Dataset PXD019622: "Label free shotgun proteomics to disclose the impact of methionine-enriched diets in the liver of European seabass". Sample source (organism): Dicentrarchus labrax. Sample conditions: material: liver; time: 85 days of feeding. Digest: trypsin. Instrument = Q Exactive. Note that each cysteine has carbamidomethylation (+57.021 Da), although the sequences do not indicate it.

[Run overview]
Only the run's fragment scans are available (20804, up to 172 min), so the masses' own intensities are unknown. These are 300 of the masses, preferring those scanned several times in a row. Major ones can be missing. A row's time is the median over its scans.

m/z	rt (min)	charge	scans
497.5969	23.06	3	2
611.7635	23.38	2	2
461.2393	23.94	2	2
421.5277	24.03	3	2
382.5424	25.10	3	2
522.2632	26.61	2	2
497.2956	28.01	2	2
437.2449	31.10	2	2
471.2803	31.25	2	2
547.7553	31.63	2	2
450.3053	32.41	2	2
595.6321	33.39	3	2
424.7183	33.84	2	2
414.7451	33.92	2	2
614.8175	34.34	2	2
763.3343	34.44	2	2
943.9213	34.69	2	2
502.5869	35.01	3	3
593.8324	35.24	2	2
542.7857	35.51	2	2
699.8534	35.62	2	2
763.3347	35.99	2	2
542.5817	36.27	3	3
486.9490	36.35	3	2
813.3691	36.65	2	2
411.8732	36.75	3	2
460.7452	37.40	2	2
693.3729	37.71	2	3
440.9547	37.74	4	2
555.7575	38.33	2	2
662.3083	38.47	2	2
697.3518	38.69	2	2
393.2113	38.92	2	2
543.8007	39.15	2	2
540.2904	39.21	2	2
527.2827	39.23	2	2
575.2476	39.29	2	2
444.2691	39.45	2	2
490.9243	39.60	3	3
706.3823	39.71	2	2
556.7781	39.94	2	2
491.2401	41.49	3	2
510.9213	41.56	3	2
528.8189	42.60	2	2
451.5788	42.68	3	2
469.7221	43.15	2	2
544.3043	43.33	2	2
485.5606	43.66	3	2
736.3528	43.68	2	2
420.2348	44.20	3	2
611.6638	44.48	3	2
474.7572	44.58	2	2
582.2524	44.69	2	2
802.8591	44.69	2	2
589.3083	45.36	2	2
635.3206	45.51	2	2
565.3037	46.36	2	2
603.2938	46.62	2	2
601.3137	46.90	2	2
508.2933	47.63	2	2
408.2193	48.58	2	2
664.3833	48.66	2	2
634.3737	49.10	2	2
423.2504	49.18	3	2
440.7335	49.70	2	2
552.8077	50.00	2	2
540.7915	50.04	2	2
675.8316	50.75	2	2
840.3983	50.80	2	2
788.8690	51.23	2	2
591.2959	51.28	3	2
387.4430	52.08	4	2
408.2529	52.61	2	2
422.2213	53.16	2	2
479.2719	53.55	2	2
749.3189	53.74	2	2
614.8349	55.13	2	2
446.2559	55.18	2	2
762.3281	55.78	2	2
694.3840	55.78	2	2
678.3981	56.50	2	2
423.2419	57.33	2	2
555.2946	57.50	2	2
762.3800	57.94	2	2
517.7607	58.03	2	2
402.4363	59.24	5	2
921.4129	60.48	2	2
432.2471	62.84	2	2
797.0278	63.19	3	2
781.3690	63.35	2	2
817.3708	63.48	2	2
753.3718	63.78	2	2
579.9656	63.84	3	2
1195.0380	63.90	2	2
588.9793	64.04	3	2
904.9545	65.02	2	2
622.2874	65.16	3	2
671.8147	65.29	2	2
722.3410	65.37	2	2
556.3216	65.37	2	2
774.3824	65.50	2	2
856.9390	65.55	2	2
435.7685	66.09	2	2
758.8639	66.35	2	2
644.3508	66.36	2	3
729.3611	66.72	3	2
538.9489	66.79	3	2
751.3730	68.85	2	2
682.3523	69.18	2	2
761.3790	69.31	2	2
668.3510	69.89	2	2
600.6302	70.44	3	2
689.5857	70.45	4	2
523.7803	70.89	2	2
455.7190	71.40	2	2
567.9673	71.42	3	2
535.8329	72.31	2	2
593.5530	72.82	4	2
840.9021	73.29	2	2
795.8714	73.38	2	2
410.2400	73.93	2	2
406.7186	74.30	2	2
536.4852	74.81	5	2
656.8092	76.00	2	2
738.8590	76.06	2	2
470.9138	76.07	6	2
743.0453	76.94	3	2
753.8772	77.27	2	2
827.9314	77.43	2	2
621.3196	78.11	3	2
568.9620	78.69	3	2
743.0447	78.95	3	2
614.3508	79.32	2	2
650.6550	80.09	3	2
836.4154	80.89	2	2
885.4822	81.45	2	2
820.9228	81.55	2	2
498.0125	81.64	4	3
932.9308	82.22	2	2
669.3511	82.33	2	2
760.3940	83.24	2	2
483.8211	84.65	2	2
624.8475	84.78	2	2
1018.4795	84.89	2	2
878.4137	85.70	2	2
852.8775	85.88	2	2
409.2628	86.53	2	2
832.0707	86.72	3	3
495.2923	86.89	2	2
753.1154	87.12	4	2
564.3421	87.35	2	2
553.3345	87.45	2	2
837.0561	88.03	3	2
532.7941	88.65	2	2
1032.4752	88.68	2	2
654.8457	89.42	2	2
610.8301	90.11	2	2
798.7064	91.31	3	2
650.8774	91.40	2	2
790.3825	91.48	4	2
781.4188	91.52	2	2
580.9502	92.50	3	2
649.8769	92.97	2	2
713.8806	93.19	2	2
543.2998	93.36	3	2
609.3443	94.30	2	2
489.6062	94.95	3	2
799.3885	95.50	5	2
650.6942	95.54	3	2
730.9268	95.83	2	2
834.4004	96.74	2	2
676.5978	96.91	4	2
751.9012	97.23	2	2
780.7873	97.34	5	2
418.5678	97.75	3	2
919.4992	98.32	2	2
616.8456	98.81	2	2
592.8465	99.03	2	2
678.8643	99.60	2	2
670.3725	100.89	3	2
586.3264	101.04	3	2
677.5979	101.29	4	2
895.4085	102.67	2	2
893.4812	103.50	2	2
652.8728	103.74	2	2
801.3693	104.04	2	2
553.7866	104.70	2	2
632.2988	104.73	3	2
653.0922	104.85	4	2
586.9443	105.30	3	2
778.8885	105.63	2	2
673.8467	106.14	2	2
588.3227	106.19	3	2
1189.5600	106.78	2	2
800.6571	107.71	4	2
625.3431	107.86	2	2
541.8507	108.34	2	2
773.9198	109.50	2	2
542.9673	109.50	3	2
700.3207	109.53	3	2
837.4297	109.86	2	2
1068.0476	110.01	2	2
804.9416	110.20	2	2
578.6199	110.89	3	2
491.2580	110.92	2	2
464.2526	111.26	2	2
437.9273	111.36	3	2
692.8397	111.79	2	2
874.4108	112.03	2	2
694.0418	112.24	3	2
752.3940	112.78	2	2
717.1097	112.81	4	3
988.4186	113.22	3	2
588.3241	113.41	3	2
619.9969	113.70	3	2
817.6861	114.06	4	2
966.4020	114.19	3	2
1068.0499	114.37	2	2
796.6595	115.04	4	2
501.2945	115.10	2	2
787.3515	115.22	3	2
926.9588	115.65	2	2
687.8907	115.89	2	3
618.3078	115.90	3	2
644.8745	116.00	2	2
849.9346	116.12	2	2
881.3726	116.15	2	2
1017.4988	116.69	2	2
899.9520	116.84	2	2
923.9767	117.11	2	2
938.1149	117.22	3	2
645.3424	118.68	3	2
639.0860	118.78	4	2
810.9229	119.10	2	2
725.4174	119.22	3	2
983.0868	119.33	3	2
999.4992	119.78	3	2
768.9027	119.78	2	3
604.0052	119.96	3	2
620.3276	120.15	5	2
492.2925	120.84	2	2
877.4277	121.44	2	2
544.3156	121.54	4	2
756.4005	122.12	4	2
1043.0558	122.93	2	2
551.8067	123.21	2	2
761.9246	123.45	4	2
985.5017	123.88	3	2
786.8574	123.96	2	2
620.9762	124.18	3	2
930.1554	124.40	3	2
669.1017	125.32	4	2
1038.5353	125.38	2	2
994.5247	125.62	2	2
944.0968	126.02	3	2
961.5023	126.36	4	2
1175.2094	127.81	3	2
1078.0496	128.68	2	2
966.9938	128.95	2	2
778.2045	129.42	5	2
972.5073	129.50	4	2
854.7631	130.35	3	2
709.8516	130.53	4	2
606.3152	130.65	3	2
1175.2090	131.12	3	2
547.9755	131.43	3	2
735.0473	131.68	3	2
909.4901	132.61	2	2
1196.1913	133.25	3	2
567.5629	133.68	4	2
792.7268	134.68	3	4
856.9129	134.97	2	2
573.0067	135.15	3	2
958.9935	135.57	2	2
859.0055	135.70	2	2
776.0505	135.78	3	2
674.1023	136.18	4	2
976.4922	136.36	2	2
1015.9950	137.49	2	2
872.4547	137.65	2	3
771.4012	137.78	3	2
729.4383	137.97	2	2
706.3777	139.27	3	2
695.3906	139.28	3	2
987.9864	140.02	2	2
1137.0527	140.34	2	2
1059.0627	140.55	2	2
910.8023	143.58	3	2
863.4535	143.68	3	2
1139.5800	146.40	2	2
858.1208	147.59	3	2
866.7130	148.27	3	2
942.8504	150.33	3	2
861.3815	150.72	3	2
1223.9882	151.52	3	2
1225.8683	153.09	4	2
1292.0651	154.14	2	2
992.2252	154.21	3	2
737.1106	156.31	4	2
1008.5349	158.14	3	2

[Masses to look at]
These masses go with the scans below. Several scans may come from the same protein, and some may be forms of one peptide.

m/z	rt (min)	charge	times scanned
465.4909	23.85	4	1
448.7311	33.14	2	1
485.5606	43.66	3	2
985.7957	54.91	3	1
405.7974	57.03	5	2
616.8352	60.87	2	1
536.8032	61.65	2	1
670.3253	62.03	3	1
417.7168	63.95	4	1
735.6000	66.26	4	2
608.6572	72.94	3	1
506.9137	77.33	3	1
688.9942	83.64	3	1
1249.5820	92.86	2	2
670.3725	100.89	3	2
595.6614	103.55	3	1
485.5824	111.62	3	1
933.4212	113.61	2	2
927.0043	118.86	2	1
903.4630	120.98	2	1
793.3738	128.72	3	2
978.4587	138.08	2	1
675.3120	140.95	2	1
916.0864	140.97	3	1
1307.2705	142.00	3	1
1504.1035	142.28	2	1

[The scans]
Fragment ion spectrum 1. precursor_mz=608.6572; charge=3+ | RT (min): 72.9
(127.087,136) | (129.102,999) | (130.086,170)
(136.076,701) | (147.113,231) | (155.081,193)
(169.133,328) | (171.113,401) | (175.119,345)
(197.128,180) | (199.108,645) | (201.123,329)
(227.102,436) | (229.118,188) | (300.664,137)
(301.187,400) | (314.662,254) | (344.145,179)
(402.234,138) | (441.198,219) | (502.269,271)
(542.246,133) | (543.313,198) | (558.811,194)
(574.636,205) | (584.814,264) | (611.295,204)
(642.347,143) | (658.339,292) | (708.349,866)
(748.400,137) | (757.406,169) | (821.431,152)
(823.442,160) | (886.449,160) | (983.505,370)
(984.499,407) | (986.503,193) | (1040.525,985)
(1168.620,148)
Peak assignments:
- 175.119: y_1
- 611.295: y_4
- 708.349: y_5
- 821.431: y_6
- 984.499: y_7
- 314.662: b_5^2
- 502.269: b_8^2
- 558.811: b_9^2
- 823.442: b_7-NH3
- 986.503: b_8-NH3
- 136.076: imm Y
Best candidate: GRREEIVYLPCIYR
Chance of being right: 0.90
From: Methanethiol oxidase (selenbp1, A0A8C4DN00)
Probably mixed in: TPEVDIKGPEVDIEGPK, charge 3, m/z 608.32; its peaks: y_1 147.113, b_2 199.108, y_3 301.187, b_5 542.246, y_5 543.313, y_6 658.339, y_7 757.406, y_8 886.449, y_9 983.505, y_10 1040.525, y_11 1168.620

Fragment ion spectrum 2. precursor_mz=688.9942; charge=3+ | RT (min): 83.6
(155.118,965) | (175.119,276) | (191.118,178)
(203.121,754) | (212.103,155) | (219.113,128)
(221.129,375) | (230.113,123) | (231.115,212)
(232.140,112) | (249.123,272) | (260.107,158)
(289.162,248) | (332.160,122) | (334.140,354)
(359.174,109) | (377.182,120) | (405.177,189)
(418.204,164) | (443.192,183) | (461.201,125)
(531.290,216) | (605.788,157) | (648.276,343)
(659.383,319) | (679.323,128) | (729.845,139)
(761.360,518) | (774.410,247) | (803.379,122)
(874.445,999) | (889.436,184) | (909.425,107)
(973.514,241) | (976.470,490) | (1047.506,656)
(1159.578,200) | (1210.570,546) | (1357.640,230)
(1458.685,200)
Peak assignments:
- 175.119: y_1
- 289.162: y_2
- 418.204: y_3
- 531.290: y_4
- 659.383: y_5
- 774.410: y_6
- 889.436: y_7
- 976.470: y_8
- 1047.506: y_9
- 1210.570: y_10
- 605.788: y_10^2
- 1357.640: y_11
- 679.323: y_11^2
- 1458.685: y_12
- 729.845: y_12^2
- 803.379: y_13^2
- 231.115: b_2
- 359.174: b_3
- 909.425: y_15-NH3^2
- 443.192: b_4-NH3
- 203.121: a_2
- 212.103: QT-H2O internal
- 221.129: TF-CO internal
- 230.113: QT internal
- 249.123: TF internal
- 260.107: MQ internal
- 377.182: QTF internal
Best candidate: VMQTFTFYASDDKLENR
Chance of being right: 0.99
From: Hcy-binding domain-containing protein (A0A8C4IDY6)

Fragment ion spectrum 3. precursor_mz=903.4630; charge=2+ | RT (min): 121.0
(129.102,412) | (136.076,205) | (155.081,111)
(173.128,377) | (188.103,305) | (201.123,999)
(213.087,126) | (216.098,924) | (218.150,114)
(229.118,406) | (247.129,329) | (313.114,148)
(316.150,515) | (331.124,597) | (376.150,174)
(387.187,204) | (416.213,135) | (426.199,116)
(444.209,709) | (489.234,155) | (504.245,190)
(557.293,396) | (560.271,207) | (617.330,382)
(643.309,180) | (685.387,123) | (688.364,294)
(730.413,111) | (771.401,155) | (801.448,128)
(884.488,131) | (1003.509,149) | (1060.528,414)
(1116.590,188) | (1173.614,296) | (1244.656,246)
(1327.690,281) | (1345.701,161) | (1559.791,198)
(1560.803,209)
Peak assignments:
- 247.129: y_2
- 216.098: b_2
- 331.124: b_3
- 444.209: b_4
- 557.293: b_5
- 685.387: b_6
- 1060.528: b_9
- 1173.614: b_10
- 1244.656: b_11
- 1345.701: b_12
- 1559.791: b_14
- 229.118: y_2-H2O
- 313.114: b_3-H2O
- 426.199: b_4-H2O
- 1327.690: b_12-H2O
- 771.401: b_14-H2O^2
- 188.103: a_2
- 416.213: a_4
- 173.128: TV-CO internal
- 201.123: TV internal
- 213.087: PD internal
- 316.150: TVD internal
- 376.150: PDY internal
- 387.187: ATVD internal
- 489.234: PDYL internal
- 504.245: KPDY internal
- 560.271: PDYLA internal
- 136.076: imm Y
- 1560.803: b_14 13C
Best candidate: NTDILKPDYLATVDID
Chance of being right: 0.99
From: Methanethiol oxidase (selenbp1, A0A8C4DN00)

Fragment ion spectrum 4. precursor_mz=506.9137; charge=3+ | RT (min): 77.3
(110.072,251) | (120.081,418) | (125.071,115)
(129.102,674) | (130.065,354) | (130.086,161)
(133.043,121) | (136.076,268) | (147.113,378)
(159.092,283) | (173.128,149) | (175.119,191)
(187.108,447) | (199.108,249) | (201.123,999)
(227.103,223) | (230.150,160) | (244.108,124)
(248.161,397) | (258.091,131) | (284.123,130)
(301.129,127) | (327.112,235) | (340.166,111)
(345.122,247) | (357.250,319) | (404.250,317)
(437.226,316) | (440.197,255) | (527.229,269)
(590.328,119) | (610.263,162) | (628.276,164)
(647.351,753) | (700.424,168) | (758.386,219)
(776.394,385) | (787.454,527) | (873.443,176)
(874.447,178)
Peak assignments:
- 147.113: y_1
- 248.161: y_2
- 404.250: y_4
- 590.328: y_5
- 647.351: y_6
- 776.394: y_7
- 873.443: y_8
- 437.226: y_8^2
- 258.091: b_2
- 345.122: b_3
- 129.102: y_1-H2O
- 130.086: y_1-NH3
- 230.150: y_2-H2O
- 758.386: y_7-H2O
- 327.112: b_3-H2O
- 440.197: b_4-H2O
- 527.229: b_5-H2O
- 628.276: b_6-H2O
- 133.043: a_1
- 173.128: SL-CO internal
- 199.108: TP internal
- 201.123: SL internal
- 227.103: PE internal
- 244.108: GW internal
- 284.123: PEG internal
- 301.129: GWG internal
- 159.092: imm W
- 874.447: y_8 13C
Best candidate: CPSLSTPEGWGVTK
Chance of being right: 0.99
From: Hcy-binding domain-containing protein (A0A8C4IDY6)

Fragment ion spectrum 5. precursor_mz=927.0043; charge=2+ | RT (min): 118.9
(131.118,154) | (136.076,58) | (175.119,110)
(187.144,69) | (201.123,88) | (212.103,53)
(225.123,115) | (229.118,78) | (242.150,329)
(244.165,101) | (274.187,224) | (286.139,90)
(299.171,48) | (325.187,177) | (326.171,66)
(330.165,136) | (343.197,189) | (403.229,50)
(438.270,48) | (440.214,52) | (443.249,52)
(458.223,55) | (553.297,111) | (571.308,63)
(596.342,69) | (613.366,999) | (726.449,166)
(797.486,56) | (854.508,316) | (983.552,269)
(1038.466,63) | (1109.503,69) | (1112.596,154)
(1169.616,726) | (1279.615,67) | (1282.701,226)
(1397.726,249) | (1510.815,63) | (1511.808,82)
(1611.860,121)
Peak assignments:
- 175.119: y_1
- 274.187: y_2
- 403.229: y_3
- 613.366: y_5
- 726.449: y_6
- 797.486: y_7
- 854.508: y_8
- 983.552: y_9
- 1112.596: y_10
- 1169.616: y_11
- 1282.701: y_12
- 1397.726: y_13
- 1510.815: y_14
- 1611.860: y_15
- 242.150: b_2
- 343.197: b_3
- 571.308: b_5
- 596.342: y_5-NH3
- 225.123: b_2-NH3
- 325.187: b_3-H2O
- 326.171: b_3-NH3
- 438.270: b_4-H2O
- 553.297: b_5-H2O
- 201.123: LD-CO internal
- 229.118: LD internal
- 286.139: DLG internal
- 330.165: TLD internal
- 443.249: TLDL internal
- 458.223: QTLD internal
- 1511.808: y_14 13C
Best candidate: LQTLDLGEEGAIPLEVR
Chance of being right: 0.99
From: Methanethiol oxidase (selenbp1, A0A8C4DN00)

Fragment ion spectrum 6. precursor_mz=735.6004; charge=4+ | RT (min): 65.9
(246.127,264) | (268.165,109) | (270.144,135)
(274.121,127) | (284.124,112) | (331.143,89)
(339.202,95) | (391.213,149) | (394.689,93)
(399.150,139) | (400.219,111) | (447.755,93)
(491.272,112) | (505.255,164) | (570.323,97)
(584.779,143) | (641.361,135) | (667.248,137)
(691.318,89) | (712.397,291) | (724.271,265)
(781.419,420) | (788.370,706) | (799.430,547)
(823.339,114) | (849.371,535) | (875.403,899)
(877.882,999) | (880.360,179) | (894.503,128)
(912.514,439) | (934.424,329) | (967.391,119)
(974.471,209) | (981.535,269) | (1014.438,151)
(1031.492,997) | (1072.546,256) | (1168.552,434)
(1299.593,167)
Peak assignments:
- 505.255: y_4
- 691.318: y_6
- 788.370: y_7
- 394.689: y_7^2
- 875.403: y_8
- 974.471: y_9
- 1031.492: y_10
- 1168.552: y_11
- 584.779: y_11^2
- 1299.593: y_12
- 849.371: y_16^2
- 877.882: y_17^2
- 934.424: y_18^2
- 1014.438: y_19^2
- 570.323: b_6
- 641.361: b_7
- 712.397: b_8
- 799.430: b_9
- 400.219: b_9^2
- 912.514: b_10
- 1072.546: b_11
- 781.419: b_9-H2O
- 391.213: b_9-H2O^2
- 894.503: b_10-H2O
- 447.755: b_10-H2O^2
- 246.127: LC-CO internal
- 268.165: PVA internal
- 274.121: LC internal
- 284.124: GPE internal
- 331.143: CIG internal
- 339.202: PVAA internal
- 399.150: PEGD internal
- 667.248: PEGDMH internal
Best candidate: TSGKPVAASLCIGPEGDMHGVSPGECAVR
Chance of being right: 0.99
From: Hcy-binding domain-containing protein (A0A8C4IDY6)

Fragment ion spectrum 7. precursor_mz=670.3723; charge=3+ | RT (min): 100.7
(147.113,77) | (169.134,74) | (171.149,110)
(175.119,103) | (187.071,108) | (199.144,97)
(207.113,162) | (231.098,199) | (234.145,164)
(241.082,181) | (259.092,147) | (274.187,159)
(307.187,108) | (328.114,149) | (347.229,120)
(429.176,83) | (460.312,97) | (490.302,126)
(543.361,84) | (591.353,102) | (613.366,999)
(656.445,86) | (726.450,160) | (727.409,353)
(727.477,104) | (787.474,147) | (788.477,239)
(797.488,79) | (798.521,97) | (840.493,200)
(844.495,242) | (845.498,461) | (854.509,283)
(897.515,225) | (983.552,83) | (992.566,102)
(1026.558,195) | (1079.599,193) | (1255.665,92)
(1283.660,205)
Against scan 5, this peptide measures about 156.10 Da heavier. Recurring here: scan 5's y_1, y_2, y_5, y_6, y_7, y_8 and y_9. Moved by the same mass: that scan's b_5 to 727.409 (b_6 here).
Peak assignments:
- 175.119: y_1
- 274.187: y_2
- 613.366: y_5
- 307.187: y_5^2
- 726.450: y_6
- 797.488: y_7
- 854.509: y_8
- 983.552: y_9
- 727.409: b_6
- 840.493: b_7
- 897.515: b_8
- 1026.558: b_9
- 1283.660: b_12
- 1255.665: a_12
- 187.071: GE internal
Best candidate: RLQTLDLGEEGAIPLEVR
Chance of being right: 0.99
From: Methanethiol oxidase (selenbp1, A0A8C4DN00)
Probably mixed in: EESFGPVMIISK, charge 2, m/z 668.84; its peaks: y_1 147.113, y_2 234.145, b_2 259.092, y_3 347.229, y_4 460.312, y_5 591.353, y_7 787.474, y_8 844.495

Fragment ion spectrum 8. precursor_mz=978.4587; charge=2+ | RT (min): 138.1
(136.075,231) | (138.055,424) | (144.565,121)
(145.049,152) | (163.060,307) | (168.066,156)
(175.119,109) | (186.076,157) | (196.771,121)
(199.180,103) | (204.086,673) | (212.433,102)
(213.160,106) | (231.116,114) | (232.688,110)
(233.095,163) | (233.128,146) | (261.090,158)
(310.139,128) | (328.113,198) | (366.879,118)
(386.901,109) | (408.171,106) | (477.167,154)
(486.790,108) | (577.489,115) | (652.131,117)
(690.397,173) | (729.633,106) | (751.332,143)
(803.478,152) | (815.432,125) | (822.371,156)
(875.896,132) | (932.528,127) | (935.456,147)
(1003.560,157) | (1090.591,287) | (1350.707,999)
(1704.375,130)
Peak assignments:
- 175.119: y_1
- 690.397: y_6
- 803.478: y_7
- 932.528: y_8
- 1003.560: y_9
- 1090.591: y_10
- 1350.707: y_12
- 261.090: b_2
- 477.167: b_4
- 233.095: a_2
- 136.075: imm Y
Best candidate: MEDTEPYSAELLSAMIR
Chance of being right: 0.99
From: Guanine nucleotide-binding protein G(o) subunit alpha (LOC127353458, A0A8P4KF27)

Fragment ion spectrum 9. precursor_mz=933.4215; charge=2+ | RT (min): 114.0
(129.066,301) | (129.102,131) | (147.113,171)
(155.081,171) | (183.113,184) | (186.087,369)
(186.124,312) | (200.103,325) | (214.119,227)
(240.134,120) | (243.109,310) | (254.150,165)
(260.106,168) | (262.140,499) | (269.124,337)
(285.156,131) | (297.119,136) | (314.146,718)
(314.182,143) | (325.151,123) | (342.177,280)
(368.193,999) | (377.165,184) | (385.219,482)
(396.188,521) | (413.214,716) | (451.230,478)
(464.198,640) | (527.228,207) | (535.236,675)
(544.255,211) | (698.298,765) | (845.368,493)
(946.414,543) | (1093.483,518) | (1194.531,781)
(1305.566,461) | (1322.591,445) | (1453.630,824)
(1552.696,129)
Peak assignments:
- 147.113: y_1
- 262.140: y_2
- 377.165: y_3
- 464.198: y_4
- 535.236: y_5
- 698.298: y_6
- 845.368: y_7
- 946.414: y_8
- 1093.483: y_9
- 1194.531: y_10
- 1322.591: y_11
- 1453.630: y_12
- 1552.696: y_13
- 129.066: b_2
- 200.103: b_3
- 314.146: b_4
- 413.214: b_5
- 544.255: b_6
- 129.102: y_1-H2O
- 1305.566: y_11-NH3
- 297.119: b_4-NH3
- 396.188: b_5-NH3
- 527.228: b_6-NH3
- 385.219: a_5
- 186.087: AN internal
- 186.124: NV-CO internal
- 214.119: NV internal
- 243.109: GAN internal
- 260.106: MQ internal
- 285.156: ANV internal
- 342.177: GANV internal
Best candidate: AGANVMQTFTFYASDDK
Chance of being right: 0.99
From: Hcy-binding domain-containing protein (A0A8C4IDY6)

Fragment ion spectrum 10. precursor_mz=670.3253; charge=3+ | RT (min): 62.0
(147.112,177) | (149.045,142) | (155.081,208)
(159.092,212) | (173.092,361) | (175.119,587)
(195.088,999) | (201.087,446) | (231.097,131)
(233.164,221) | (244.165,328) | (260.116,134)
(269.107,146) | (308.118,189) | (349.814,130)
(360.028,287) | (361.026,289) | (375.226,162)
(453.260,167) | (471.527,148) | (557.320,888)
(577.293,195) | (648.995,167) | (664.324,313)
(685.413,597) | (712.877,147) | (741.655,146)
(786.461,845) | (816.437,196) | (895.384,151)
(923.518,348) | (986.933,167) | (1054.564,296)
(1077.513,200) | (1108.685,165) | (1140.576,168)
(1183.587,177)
Peak assignments:
- 175.119: y_1
- 557.320: y_4
- 685.413: y_5
- 786.461: y_6
- 923.518: y_7
- 1054.564: y_8
- 712.877: y_12^2
- 195.088: b_2
- 453.260: y_7-H2O^2
- 648.995: precursor-CH4SO^3
- 664.324: precursor-H2O^3
- 269.107: MH internal
- 159.092: imm W
Best candidate: HGM[+15.9949]WGAGLEMHTKPWVR
Chance of being right: 0.95
From: Hcy-binding domain-containing protein (A0A8C4IDY6)

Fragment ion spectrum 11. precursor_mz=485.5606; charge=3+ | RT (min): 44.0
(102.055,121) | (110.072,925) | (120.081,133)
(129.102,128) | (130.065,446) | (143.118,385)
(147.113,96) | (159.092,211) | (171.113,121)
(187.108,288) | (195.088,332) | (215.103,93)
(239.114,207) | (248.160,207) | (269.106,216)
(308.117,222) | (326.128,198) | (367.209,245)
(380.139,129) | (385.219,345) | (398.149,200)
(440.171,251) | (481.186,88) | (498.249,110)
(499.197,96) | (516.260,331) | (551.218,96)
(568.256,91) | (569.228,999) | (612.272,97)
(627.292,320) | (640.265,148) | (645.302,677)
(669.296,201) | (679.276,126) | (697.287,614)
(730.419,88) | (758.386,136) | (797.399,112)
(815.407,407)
Peak assignments:
- 147.113: y_1
- 248.160: y_2
- 385.219: y_3
- 516.260: y_4
- 645.302: y_5
- 758.386: y_6
- 815.407: y_7
- 195.088: b_2
- 326.128: b_3
- 569.228: b_5
- 640.265: b_6
- 697.287: b_7
- 129.102: y_1-H2O
- 367.209: y_3-H2O
- 498.249: y_4-H2O
- 627.292: y_5-H2O
- 797.399: y_7-H2O
- 308.117: b_3-H2O
- 551.218: b_5-H2O
- 679.276: b_7-H2O
- 612.272: a_6
- 669.296: a_7
- 143.118: GL-CO internal
- 171.113: GL internal
- 239.114: HT internal
- 269.106: MH internal
- 380.139: EMH-H2O internal
- 398.149: EMH internal
- 499.197: EMHT internal
- 102.055: imm E
- 110.072: imm H
- 159.092: imm W
Best candidate: HGMWGAGLEMHTK
Chance of being right: 0.99
From: Hcy-binding domain-containing protein (A0A8C4IDY6)

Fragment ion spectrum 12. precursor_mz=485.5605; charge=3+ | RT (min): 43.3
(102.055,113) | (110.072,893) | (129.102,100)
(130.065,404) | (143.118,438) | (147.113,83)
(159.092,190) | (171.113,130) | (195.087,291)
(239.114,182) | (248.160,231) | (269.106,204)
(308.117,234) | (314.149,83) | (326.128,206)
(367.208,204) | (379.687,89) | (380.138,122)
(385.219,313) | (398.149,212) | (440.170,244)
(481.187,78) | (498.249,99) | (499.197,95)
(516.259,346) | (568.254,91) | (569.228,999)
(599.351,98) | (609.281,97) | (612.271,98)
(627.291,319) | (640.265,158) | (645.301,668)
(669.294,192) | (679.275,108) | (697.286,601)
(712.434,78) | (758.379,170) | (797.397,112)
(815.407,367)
Same precursor as scan 11. The peaks in common include scan 11's b_7, y_1, y_2, y_3, y_4, y_5, y_6 and y_7.
Peak assignments:
- 147.113: y_1
- 248.160: y_2
- 385.219: y_3
- 516.259: y_4
- 645.301: y_5
- 758.379: y_6
- 815.407: y_7
- 195.087: b_2
- 326.128: b_3
- 569.228: b_5
- 640.265: b_6
- 697.286: b_7
- 129.102: y_1-H2O
- 367.208: y_3-H2O
- 498.249: y_4-H2O
- 627.291: y_5-H2O
- 314.149: y_5-H2O^2
- 797.397: y_7-H2O
- 308.117: b_3-H2O
- 679.275: b_7-H2O
- 612.271: a_6
- 669.294: a_7
- 143.118: GL-CO internal
- 171.113: GL internal
- 239.114: HT internal
- 269.106: MH internal
- 380.138: EMH-H2O internal
- 398.149: EMH internal
- 499.197: EMHT internal
- 102.055: imm E
- 110.072: imm H
- 159.092: imm W
Best candidate: HGMWGAGLEMHTK
Chance of being right: 0.99
From: Hcy-binding domain-containing protein (A0A8C4IDY6)

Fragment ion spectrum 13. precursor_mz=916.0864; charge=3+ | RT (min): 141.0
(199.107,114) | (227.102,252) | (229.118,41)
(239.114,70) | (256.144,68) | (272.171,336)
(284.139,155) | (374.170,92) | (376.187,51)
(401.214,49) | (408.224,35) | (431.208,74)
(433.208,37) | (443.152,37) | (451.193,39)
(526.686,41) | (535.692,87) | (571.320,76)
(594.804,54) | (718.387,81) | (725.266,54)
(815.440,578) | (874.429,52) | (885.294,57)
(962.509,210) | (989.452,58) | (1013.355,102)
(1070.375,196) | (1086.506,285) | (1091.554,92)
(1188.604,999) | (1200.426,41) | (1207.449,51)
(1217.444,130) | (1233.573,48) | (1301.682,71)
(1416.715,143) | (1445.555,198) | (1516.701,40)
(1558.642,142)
Peak assignments:
- 272.171: y_2
- 401.214: y_3
- 571.320: y_5
- 718.387: y_6
- 815.440: y_7
- 408.224: y_7^2
- 962.509: y_8
- 1091.554: y_9
- 1188.604: y_10
- 594.804: y_10^2
- 1301.682: y_11
- 1416.715: y_12
- 239.114: b_2
- 451.193: b_4
- 725.266: b_6
- 885.294: b_7
- 443.152: b_7^2
- 1013.355: b_8
- 1070.375: b_9
- 535.692: b_9^2
- 1217.444: b_10
- 1445.555: b_12
- 1558.642: b_13
- 526.686: b_9-H2O^2
- 1200.426: b_10-NH3
- 199.107: TP internal
- 227.102: PE internal
- 229.118: ID internal
- 374.170: PEF internal
- 376.187: FID internal
- 433.208: GFID internal
Best candidate: HTPDCNCQGFIDLPEFPFGLEPR
Chance of being right: 0.99
From: Hcy-binding domain-containing protein (A0A8C4IDY6)

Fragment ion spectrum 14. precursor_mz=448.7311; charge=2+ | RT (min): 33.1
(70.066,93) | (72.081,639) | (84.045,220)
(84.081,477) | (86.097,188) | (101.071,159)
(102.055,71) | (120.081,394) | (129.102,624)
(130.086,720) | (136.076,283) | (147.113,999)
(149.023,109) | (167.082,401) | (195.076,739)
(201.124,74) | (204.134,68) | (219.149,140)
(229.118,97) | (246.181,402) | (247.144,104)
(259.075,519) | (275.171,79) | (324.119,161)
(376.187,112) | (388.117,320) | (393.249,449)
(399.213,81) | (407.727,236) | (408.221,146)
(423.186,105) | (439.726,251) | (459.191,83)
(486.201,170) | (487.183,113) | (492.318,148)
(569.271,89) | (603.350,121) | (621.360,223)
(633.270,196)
Peak assignments:
- 147.113: y_1
- 246.181: y_2
- 393.249: y_3
- 492.318: y_4
- 621.360: y_5
- 129.102: y_1-H2O
- 130.086: y_1-NH3
- 603.350: y_5-H2O
- 376.187: y_6-NH3^2
- 259.075: b_2-NH3
- 388.117: b_3-NH3
- 486.201: b_4-H2O
- 487.183: b_4-NH3
- 633.270: b_5-H2O
- 101.071: a_1
- 439.726: precursor-H2O^2
- 201.124: EV-CO internal
- 219.149: VF-CO internal
- 229.118: EV internal
- 247.144: VF internal
- 72.081: imm V
- 84.045: imm E-H2O
- 84.081: imm K-NH3
- 102.055: imm E
- 120.081: imm F
Best candidate: QM[+15.9949]EVFVK
Chance of being right: 0.99
From: Hcy-binding domain-containing protein (A0A8C4IDY6)

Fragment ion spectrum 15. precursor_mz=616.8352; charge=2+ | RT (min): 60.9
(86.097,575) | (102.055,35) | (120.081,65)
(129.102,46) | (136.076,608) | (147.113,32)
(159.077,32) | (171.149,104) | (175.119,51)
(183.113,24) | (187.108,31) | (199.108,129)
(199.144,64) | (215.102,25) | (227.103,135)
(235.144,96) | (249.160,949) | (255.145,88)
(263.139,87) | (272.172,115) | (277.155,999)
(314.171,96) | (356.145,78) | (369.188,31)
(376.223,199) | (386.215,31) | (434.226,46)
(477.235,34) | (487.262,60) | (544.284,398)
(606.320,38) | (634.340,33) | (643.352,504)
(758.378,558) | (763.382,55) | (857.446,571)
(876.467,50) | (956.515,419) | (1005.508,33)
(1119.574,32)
Peak assignments:
- 175.119: y_1
- 272.172: y_2
- 386.215: y_3
- 487.262: y_4
- 544.284: y_5
- 643.352: y_6
- 758.378: y_7
- 857.446: y_8
- 956.515: y_9
- 1119.574: y_10
- 277.155: b_2
- 376.223: b_3
- 255.145: y_2-NH3
- 369.188: y_3-NH3
- 249.160: a_2
- 159.077: GT internal
- 171.149: VV-CO internal
- 187.108: VD-CO internal
- 199.144: VV internal
- 215.102: VD internal
- 235.144: YV-CO internal
- 263.139: YV internal
- 314.171: VVD internal
- 477.235: YVVD internal
- 86.097: imm L/I
- 136.076: imm Y
Best candidate: IYVVDVGTNPR
Chance of being right: 0.99
From: Methanethiol oxidase (selenbp1, A0A8C4DN00)

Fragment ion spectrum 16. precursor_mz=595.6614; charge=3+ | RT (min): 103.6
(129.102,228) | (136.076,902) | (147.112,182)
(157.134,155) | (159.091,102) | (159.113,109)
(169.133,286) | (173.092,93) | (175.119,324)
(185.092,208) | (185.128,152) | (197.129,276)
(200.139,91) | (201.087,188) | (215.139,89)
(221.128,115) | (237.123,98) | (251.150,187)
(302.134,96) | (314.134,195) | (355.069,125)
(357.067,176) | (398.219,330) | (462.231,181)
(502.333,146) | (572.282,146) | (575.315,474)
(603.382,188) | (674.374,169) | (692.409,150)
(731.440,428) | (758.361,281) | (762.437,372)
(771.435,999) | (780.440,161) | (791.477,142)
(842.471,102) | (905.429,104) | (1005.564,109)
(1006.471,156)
Peak assignments:
- 175.119: y_1
- 462.231: y_4
- 575.315: y_5
- 771.435: y_7
- 842.471: y_8
- 251.150: b_2
- 398.219: b_3
- 780.440: b_7
- 157.134: LA-CO internal
- 169.133: PV-CO internal
- 173.092: AT internal
- 185.128: LA internal
- 197.129: PV internal
- 201.087: AE internal
- 136.076: imm Y
Best candidate: IHFPLATYAPVISAER
Chance of being right: 0.99
From: a variant or close relative of Tubulin alpha chain (LOC127378933, A0A8C4IV72)

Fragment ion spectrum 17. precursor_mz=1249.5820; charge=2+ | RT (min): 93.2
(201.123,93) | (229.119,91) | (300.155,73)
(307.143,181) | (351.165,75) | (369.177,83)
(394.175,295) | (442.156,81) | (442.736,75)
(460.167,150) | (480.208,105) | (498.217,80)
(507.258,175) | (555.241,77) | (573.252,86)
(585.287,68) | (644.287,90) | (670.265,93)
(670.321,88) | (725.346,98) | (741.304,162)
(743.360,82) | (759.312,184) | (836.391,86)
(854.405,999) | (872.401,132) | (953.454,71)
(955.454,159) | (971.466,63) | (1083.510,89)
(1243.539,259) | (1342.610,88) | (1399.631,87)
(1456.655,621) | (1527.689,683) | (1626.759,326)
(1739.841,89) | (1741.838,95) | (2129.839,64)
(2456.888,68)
Peak assignments:
- 307.143: y_2
- 394.175: y_3
- 507.258: y_4
- 670.321: y_5
- 854.405: y_7
- 955.454: y_8
- 1083.510: y_9
- 1243.539: y_10
- 1342.610: y_11
- 1399.631: y_12
- 1456.655: y_13
- 1527.689: y_14
- 1626.759: y_15
- 1739.841: y_16
- 229.119: b_2
- 300.155: b_3
- 573.252: b_6
- 759.312: b_8
- 872.401: b_9
- 971.466: b_10
- 836.391: y_7-H2O
- 369.177: b_4-H2O
- 498.217: b_5-H2O
- 555.241: b_6-H2O
- 670.265: b_7-H2O
- 741.304: b_8-H2O
- 953.454: b_10-H2O
- 201.123: a_2
Best candidate: EVASEGDALVAGGVCQTPSYLSCK
Chance of being right: 0.99
From: Hcy-binding domain-containing protein (A0A8C4IDY6)

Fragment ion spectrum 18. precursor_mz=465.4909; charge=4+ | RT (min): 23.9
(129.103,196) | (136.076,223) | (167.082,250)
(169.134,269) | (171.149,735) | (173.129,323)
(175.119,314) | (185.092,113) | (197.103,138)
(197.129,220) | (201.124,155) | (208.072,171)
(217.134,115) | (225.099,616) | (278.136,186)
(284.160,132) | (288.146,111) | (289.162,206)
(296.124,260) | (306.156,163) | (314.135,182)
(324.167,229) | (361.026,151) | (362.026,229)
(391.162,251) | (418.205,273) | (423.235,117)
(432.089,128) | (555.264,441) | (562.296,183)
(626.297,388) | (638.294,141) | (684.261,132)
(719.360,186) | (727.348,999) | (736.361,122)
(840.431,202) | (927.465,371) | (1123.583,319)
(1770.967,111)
Peak assignments:
- 175.119: y_1
- 289.162: y_2
- 418.205: y_3
- 555.264: y_4
- 278.136: y_4^2
- 626.297: y_5
- 727.348: y_6
- 840.431: y_7
- 927.465: y_8
- 1123.583: y_10
- 562.296: y_10^2
- 423.235: b_4
- 736.361: b_7
- 171.149: a_2
- 167.082: PS-H2O internal
- 169.134: PV-CO internal
- 173.129: SI-CO internal
- 185.092: PS internal
- 197.103: SH-CO internal
- 197.129: PV internal
- 201.124: SI internal
- 225.099: SH internal
- 284.160: PVS internal
- 296.124: PSE-H2O internal
- 306.156: VSH-H2O internal
- 314.135: PSE internal
- 324.167: VSH internal
Best candidate: VVSHPSEPVSITAHENR
Chance of being right: 0.99
From: Striatin, calmodulin binding protein 4 (strn4, A0A8C4GDR8)

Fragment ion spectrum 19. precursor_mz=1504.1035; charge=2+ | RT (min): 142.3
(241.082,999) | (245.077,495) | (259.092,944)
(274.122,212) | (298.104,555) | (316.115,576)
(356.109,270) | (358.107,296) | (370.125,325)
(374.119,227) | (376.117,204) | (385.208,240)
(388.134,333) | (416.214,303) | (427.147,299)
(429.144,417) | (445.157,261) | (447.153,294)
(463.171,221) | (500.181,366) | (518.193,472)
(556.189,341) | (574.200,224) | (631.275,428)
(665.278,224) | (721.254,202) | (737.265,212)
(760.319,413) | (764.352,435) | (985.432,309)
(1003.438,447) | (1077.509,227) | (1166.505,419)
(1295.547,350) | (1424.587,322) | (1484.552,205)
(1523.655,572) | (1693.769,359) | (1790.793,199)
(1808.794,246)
Peak assignments:
- 463.171: y_4
- 721.254: y_6
- 1484.552: y_13
- 245.077: b_2
- 376.117: b_3
- 447.153: b_4
- 518.193: b_5
- 631.275: b_6
- 760.319: b_7
- 1003.438: b_9
- 1166.505: b_10
- 1295.547: b_11
- 1424.587: b_12
- 1523.655: b_13
- 1693.769: b_15
- 1808.794: b_16
- 259.092: y_2-H2O
- 316.115: y_3-H2O
- 445.157: y_4-H2O
- 574.200: y_5-H2O
- 358.107: b_3-H2O
- 429.144: b_4-H2O
- 500.181: b_5-H2O
- 985.432: b_9-H2O
- 1790.793: b_16-H2O
- 274.122: MAA internal
- 356.109: DEE-H2O internal
- 370.125: EEE-H2O internal
- 374.119: DEE internal
- 385.208: AALE internal
- 388.134: EEE internal
Best candidate: EDMAALEKDYEEVGLDSFDEEEEGEE
Chance of being right: 0.99
From: Tubulin alpha chain (LOC127378933, A0A8C4IV72)

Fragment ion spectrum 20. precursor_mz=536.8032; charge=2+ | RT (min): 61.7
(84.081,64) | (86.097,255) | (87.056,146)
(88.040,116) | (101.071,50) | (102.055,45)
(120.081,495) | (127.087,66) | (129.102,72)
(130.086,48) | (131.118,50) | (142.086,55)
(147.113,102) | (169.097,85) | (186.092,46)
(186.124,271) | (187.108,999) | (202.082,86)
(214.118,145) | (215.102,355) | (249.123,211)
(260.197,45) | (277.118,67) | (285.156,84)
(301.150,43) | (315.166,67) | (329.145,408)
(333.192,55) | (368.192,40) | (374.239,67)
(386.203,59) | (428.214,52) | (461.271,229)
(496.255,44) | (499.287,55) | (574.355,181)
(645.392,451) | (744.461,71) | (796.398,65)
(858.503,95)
Peak assignments:
- 147.113: y_1
- 260.197: y_2
- 374.239: y_3
- 461.271: y_4
- 574.355: y_5
- 645.392: y_6
- 744.461: y_7
- 858.503: y_8
- 215.102: b_2
- 329.145: b_3
- 428.214: b_4
- 129.102: y_1-H2O
- 130.086: y_1-NH3
- 88.040: a_1
- 187.108: a_2
- 301.150: a_3
- 186.124: VN-CO internal
- 202.082: SN internal
- 214.118: VN internal
- 285.156: NVA internal
- 315.166: ISN internal
- 386.203: AISN internal
- 84.081: imm K-NH3
- 86.097: imm L/I
- 87.056: imm N
Best candidate: DVNVAISNIK
Chance of being right: 0.99
From: Tubulin alpha chain (LOC127378933, A0A8C4IV72)

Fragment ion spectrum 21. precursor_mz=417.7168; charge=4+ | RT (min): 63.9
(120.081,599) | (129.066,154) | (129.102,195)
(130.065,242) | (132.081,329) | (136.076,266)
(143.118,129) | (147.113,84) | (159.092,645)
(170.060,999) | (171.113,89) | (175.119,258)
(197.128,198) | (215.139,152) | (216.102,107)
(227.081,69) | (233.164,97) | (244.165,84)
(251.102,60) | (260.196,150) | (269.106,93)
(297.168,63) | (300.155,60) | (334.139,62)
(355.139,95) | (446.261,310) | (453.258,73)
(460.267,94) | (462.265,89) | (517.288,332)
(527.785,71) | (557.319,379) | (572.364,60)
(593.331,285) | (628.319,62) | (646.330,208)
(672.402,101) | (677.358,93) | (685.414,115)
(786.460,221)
Compared with scan 10, this peptide measures about 341.12 Da lighter. The peaks in common include that scan's y_1, y_4, y_5 and y_6.
Peak assignments:
- 175.119: y_1
- 460.267: y_3
- 557.319: y_4
- 685.414: y_5
- 786.460: y_6
- 462.265: y_7^2
- 527.785: y_8^2
- 677.358: y_11^2
- 453.258: y_7-H2O^2
- 300.155: GLE internal
- 159.092: imm W
Best candidate: WGAGLEMHTKPWVR
Chance of being right: 0.99
From: Hcy-binding domain-containing protein (A0A8C4IDY6)

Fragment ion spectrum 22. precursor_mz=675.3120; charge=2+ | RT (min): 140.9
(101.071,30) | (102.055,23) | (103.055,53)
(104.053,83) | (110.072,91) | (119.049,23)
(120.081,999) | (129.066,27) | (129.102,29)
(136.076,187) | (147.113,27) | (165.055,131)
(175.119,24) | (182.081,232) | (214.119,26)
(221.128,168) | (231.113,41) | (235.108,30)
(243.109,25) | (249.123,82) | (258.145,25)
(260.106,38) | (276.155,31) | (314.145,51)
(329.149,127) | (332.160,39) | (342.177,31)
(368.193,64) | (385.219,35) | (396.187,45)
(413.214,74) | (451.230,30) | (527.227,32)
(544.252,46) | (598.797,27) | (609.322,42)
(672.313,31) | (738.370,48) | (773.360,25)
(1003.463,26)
Against scan 9, this peptide measures about 516.22 Da lighter. Recurring here: scan 9's b_2, b_4, b_5 and b_6. Moved by the same mass: that scan's y_6 to 182.081 (y_1 here), y_7 to 329.149 (y_2 here).
Peak assignments:
- 182.081: y_1
- 329.149: y_2
- 129.066: b_2
- 314.145: b_4
- 413.214: b_5
- 544.252: b_6
- 672.313: b_7
- 773.360: b_8
- 396.187: b_5-NH3
- 527.227: b_6-NH3
- 1003.463: b_10-H2O
- 101.071: a_2
- 385.219: a_5
- 214.119: NV internal
- 221.128: TF-CO internal
- 231.113: TF-H2O internal
- 243.109: GAN internal
- 249.123: TF internal
- 260.106: MQ internal
- 342.177: GANV internal
- 104.053: imm M
- 120.081: imm F
- 136.076: imm Y
Best candidate: AGANVMQTFTFY
Chance of being right: 0.99
From: Hcy-binding domain-containing protein (A0A8C4IDY6)

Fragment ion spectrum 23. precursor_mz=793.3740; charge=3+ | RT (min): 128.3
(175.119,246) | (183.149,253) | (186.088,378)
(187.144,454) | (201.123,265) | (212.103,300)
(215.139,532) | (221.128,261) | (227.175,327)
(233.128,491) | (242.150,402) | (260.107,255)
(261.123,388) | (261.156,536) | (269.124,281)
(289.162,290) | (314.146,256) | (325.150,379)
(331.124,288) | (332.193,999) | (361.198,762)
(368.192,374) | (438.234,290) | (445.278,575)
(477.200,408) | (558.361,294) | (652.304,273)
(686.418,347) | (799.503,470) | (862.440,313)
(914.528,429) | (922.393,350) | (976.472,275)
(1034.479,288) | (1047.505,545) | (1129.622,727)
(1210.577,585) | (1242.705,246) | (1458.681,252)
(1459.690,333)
Against scan 2, this peptide measures about 313.14 Da heavier. Recurring here: scan 2's y_1, y_2, y_8, y_9, y_10 and y_12.
Peak assignments:
- 175.119: y_1
- 289.162: y_2
- 976.472: y_8
- 1047.505: y_9
- 1210.577: y_10
- 1458.681: y_12
- 314.146: b_4
- 1459.690: y_12 13C
Best candidate: AGANVMQTFTFYASDDKLENR
Chance of being right: 0.90
From: Hcy-binding domain-containing protein (A0A8C4IDY6)

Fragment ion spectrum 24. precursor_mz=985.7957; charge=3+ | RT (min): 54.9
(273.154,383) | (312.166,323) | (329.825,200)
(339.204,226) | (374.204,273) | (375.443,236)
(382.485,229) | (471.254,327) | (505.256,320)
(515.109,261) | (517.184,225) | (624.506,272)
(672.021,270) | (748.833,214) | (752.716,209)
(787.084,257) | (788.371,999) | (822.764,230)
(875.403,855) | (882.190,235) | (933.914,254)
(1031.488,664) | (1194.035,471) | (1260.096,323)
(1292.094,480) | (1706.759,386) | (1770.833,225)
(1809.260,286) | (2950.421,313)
Against scan 6, the neutral mass is about 15.99 Da heavier. Recurring here: that scan's y_4, y_7, y_8 and y_10.
Peak assignments:
- 505.256: y_4
- 788.371: y_7
- 875.403: y_8
- 1031.488: y_10
- 374.204: b_4
- 471.254: b_5
- 1706.759: y_17-CH4SO
- 933.914: y_18-NH3^2
- 273.154: SGK internal
- 339.204: PVAA internal
Best candidate: TSGKPVAASLCIGPEGDM[+15.9949]HGVSPGECAVR
Chance of being right: 0.60
Other possibilities: other, probability 0.40
From: Hcy-binding domain-containing protein (A0A8C4IDY6), if the peptide is right

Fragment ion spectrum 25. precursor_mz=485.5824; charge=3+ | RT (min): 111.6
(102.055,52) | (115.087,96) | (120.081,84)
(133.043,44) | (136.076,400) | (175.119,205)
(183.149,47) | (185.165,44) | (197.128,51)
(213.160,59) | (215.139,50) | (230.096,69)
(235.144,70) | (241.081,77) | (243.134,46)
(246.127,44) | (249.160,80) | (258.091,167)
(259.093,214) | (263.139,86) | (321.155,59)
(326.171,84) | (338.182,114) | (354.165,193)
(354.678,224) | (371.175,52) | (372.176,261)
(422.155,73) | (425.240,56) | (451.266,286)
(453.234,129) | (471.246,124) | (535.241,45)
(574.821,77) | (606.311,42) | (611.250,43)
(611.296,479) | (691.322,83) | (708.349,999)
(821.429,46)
Against scan 1, the neutral mass is about 369.22 Da lighter. Recurring here: scan 1's y_1, y_4, y_5 and y_6.
Peak assignments:
- 175.119: y_1
- 338.182: y_2
- 451.266: y_3
- 611.296: y_4
- 708.349: y_5
- 354.678: y_5^2
- 821.429: y_6
- 259.093: b_2
- 372.176: b_3
- 471.246: b_4
- 321.155: y_2-NH3
- 691.322: y_5-NH3
- 241.081: b_2-H2O
- 354.165: b_3-H2O
- 453.234: b_4-H2O
- 102.055: a_1
- 185.165: IV-CO internal
- 213.160: IV internal
- 215.139: EI-CO internal
- 230.096: PC-CO internal
- 235.144: VY-CO internal
- 243.134: EI internal
- 258.091: PC internal
- 263.139: VY internal
- 371.175: LPC internal
- 133.043: imm C(cam)
- 136.076: imm Y
Best candidate: EEIVYLPCIYR
Chance of being right: 0.99
From: Methanethiol oxidase (selenbp1, A0A8C4DN00)

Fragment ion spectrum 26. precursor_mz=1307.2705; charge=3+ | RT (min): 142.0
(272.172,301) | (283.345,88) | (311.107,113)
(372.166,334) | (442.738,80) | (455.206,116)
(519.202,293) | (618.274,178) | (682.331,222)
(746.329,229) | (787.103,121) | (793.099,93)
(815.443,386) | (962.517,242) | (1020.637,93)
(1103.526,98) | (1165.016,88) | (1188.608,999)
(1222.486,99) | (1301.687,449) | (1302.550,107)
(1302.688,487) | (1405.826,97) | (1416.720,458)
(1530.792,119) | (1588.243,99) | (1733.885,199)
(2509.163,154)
Relative to scan 13, the neutral mass is about 1173.55 Da heavier. Recurring here: scan 13's y_2, y_7, y_8, y_10, y_11 and y_12.
Peak assignments:
- 272.172: y_2
- 815.443: y_7
- 962.517: y_8
- 1188.608: y_10
- 1301.687: y_11
- 1416.720: y_12
- 1733.885: y_15
- 372.166: b_3
- 519.202: b_4
- 618.274: b_5
- 746.329: b_6
- 455.206: b_4-CH4SO
- 682.331: b_6-CH4SO
- 311.107: YM[+15.9949] internal
- 1302.688: y_11 13C
Best candidate: AHYM[+15.9949]VQPLAFHTPDCNCQGFIDLPEFPFGLEPR
Chance of being right: 0.90
From: Hcy-binding domain-containing protein (A0A8C4IDY6)

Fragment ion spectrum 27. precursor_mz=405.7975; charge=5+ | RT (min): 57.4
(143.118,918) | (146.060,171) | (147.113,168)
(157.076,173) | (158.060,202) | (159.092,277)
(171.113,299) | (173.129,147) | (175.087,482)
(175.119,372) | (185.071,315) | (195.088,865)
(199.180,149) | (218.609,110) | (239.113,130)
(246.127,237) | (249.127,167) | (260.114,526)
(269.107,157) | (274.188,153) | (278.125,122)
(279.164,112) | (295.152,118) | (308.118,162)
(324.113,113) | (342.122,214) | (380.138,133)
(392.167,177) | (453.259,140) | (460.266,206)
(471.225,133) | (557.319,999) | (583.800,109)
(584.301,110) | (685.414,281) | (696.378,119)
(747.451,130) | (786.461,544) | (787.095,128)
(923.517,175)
Against scan 10, this peptide measures about 16.00 Da heavier. Shared peaks include that scan's b_2, y_1, y_4, y_5, y_6 and y_7.
Peak assignments:
- 175.119: y_1
- 274.188: y_2
- 460.266: y_3
- 557.319: y_4
- 279.164: y_4^2
- 685.414: y_5
- 786.461: y_6
- 923.517: y_7
- 195.088: b_2
- 342.122: b_3
- 453.259: y_7-H2O^2
- 278.125: b_3-CH4SO
- 324.113: b_3-H2O
- 143.118: GL-CO internal
- 171.113: GL internal
- 239.113: HT internal
- 159.092: imm W
Best candidate: HGM[+15.9949]WGAGLEM[+15.9949]HTKPWVR
Chance of being right: 0.98
From: Hcy-binding domain-containing protein (A0A8C4IDY6)

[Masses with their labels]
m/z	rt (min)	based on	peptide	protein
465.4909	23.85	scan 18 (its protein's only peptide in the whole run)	VVSHPSEPVSITAHENR	strn4 (rests on one peptide)
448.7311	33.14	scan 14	QM[+15.9949]EVFVK	Hcy-binding domain-containing protein (A0A8C4IDY6)
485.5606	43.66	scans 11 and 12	HGMWGAGLEMHTK	Hcy-binding domain-containing protein (A0A8C4IDY6)
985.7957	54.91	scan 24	TSGKPVAASLCIGPEGDM[+15.9949]HGVSPGECAVR (uncertain)	Hcy-binding domain-containing protein (A0A8C4IDY6), if the peptide is right
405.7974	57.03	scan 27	HGM[+15.9949]WGAGLEM[+15.9949]HTKPWVR	Hcy-binding domain-containing protein (A0A8C4IDY6)
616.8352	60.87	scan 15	IYVVDVGTNPR	selenbp1
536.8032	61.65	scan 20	DVNVAISNIK	Tubulin alpha chain (A0A8C4IV72)
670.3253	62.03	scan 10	HGM[+15.9949]WGAGLEMHTKPWVR	Hcy-binding domain-containing protein (A0A8C4IDY6)
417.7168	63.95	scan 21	WGAGLEMHTKPWVR	Hcy-binding domain-containing protein (A0A8C4IDY6)
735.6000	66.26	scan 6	TSGKPVAASLCIGPEGDMHGVSPGECAVR	Hcy-binding domain-containing protein (A0A8C4IDY6)
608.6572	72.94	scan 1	GRREEIVYLPCIYR	selenbp1
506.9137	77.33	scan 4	CPSLSTPEGWGVTK	Hcy-binding domain-containing protein (A0A8C4IDY6)
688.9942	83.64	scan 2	VMQTFTFYASDDKLENR	Hcy-binding domain-containing protein (A0A8C4IDY6)
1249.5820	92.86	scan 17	EVASEGDALVAGGVCQTPSYLSCK	Hcy-binding domain-containing protein (A0A8C4IDY6)
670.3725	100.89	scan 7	RLQTLDLGEEGAIPLEVR	selenbp1
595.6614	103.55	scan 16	IHFPLATYAPVISAER	a variant or close relative of Tubulin alpha chain (A0A8C4IV72)
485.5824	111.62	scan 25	EEIVYLPCIYR	selenbp1
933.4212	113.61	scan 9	AGANVMQTFTFYASDDK	Hcy-binding domain-containing protein (A0A8C4IDY6)
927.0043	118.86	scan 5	LQTLDLGEEGAIPLEVR	selenbp1
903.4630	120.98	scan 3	NTDILKPDYLATVDID	selenbp1
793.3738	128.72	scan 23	AGANVMQTFTFYASDDKLENR	Hcy-binding domain-containing protein (A0A8C4IDY6)
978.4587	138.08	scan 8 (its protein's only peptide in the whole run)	MEDTEPYSAELLSAMIR	Guanine nucleotide-binding protein G(o) subunit alpha (A0A8P4KF27) (rests on one peptide)
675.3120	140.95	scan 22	AGANVMQTFTFY	Hcy-binding domain-containing protein (A0A8C4IDY6)
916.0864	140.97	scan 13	HTPDCNCQGFIDLPEFPFGLEPR	Hcy-binding domain-containing protein (A0A8C4IDY6)
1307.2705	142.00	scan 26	AHYM[+15.9949]VQPLAFHTPDCNCQGFIDLPEFPFGLEPR	Hcy-binding domain-containing protein (A0A8C4IDY6)
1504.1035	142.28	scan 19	EDMAALEKDYEEVGLDSFDEEEEGEE	Tubulin alpha chain (A0A8C4IV72)

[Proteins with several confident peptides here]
- Scans 1, 3, 5, 7, 15 and 25: 6 peptides of Methanethiol oxidase (selenbp1, A0A8C4DN00). These scans cover residues 36-65, 119-129 and 253-270 of its 488 residues.
- Scans 2, 4, 6, 9, 10, 11, 12, 13, 14, 17, 21, 22, 23, 26 and 27: 13 peptides of Hcy-binding domain-containing protein (A0A8C4IDY6). These scans cover residues 61-81, 102-125, 137-143, 169-197, 235-267, 321-337 and 357-370 of its 401 residues. Scan 24 may belong here too.
- Scans 16, 19 and 20: 3 peptides of Tubulin alpha chain (LOC127378933, A0A8C4IV72) or of its close relatives.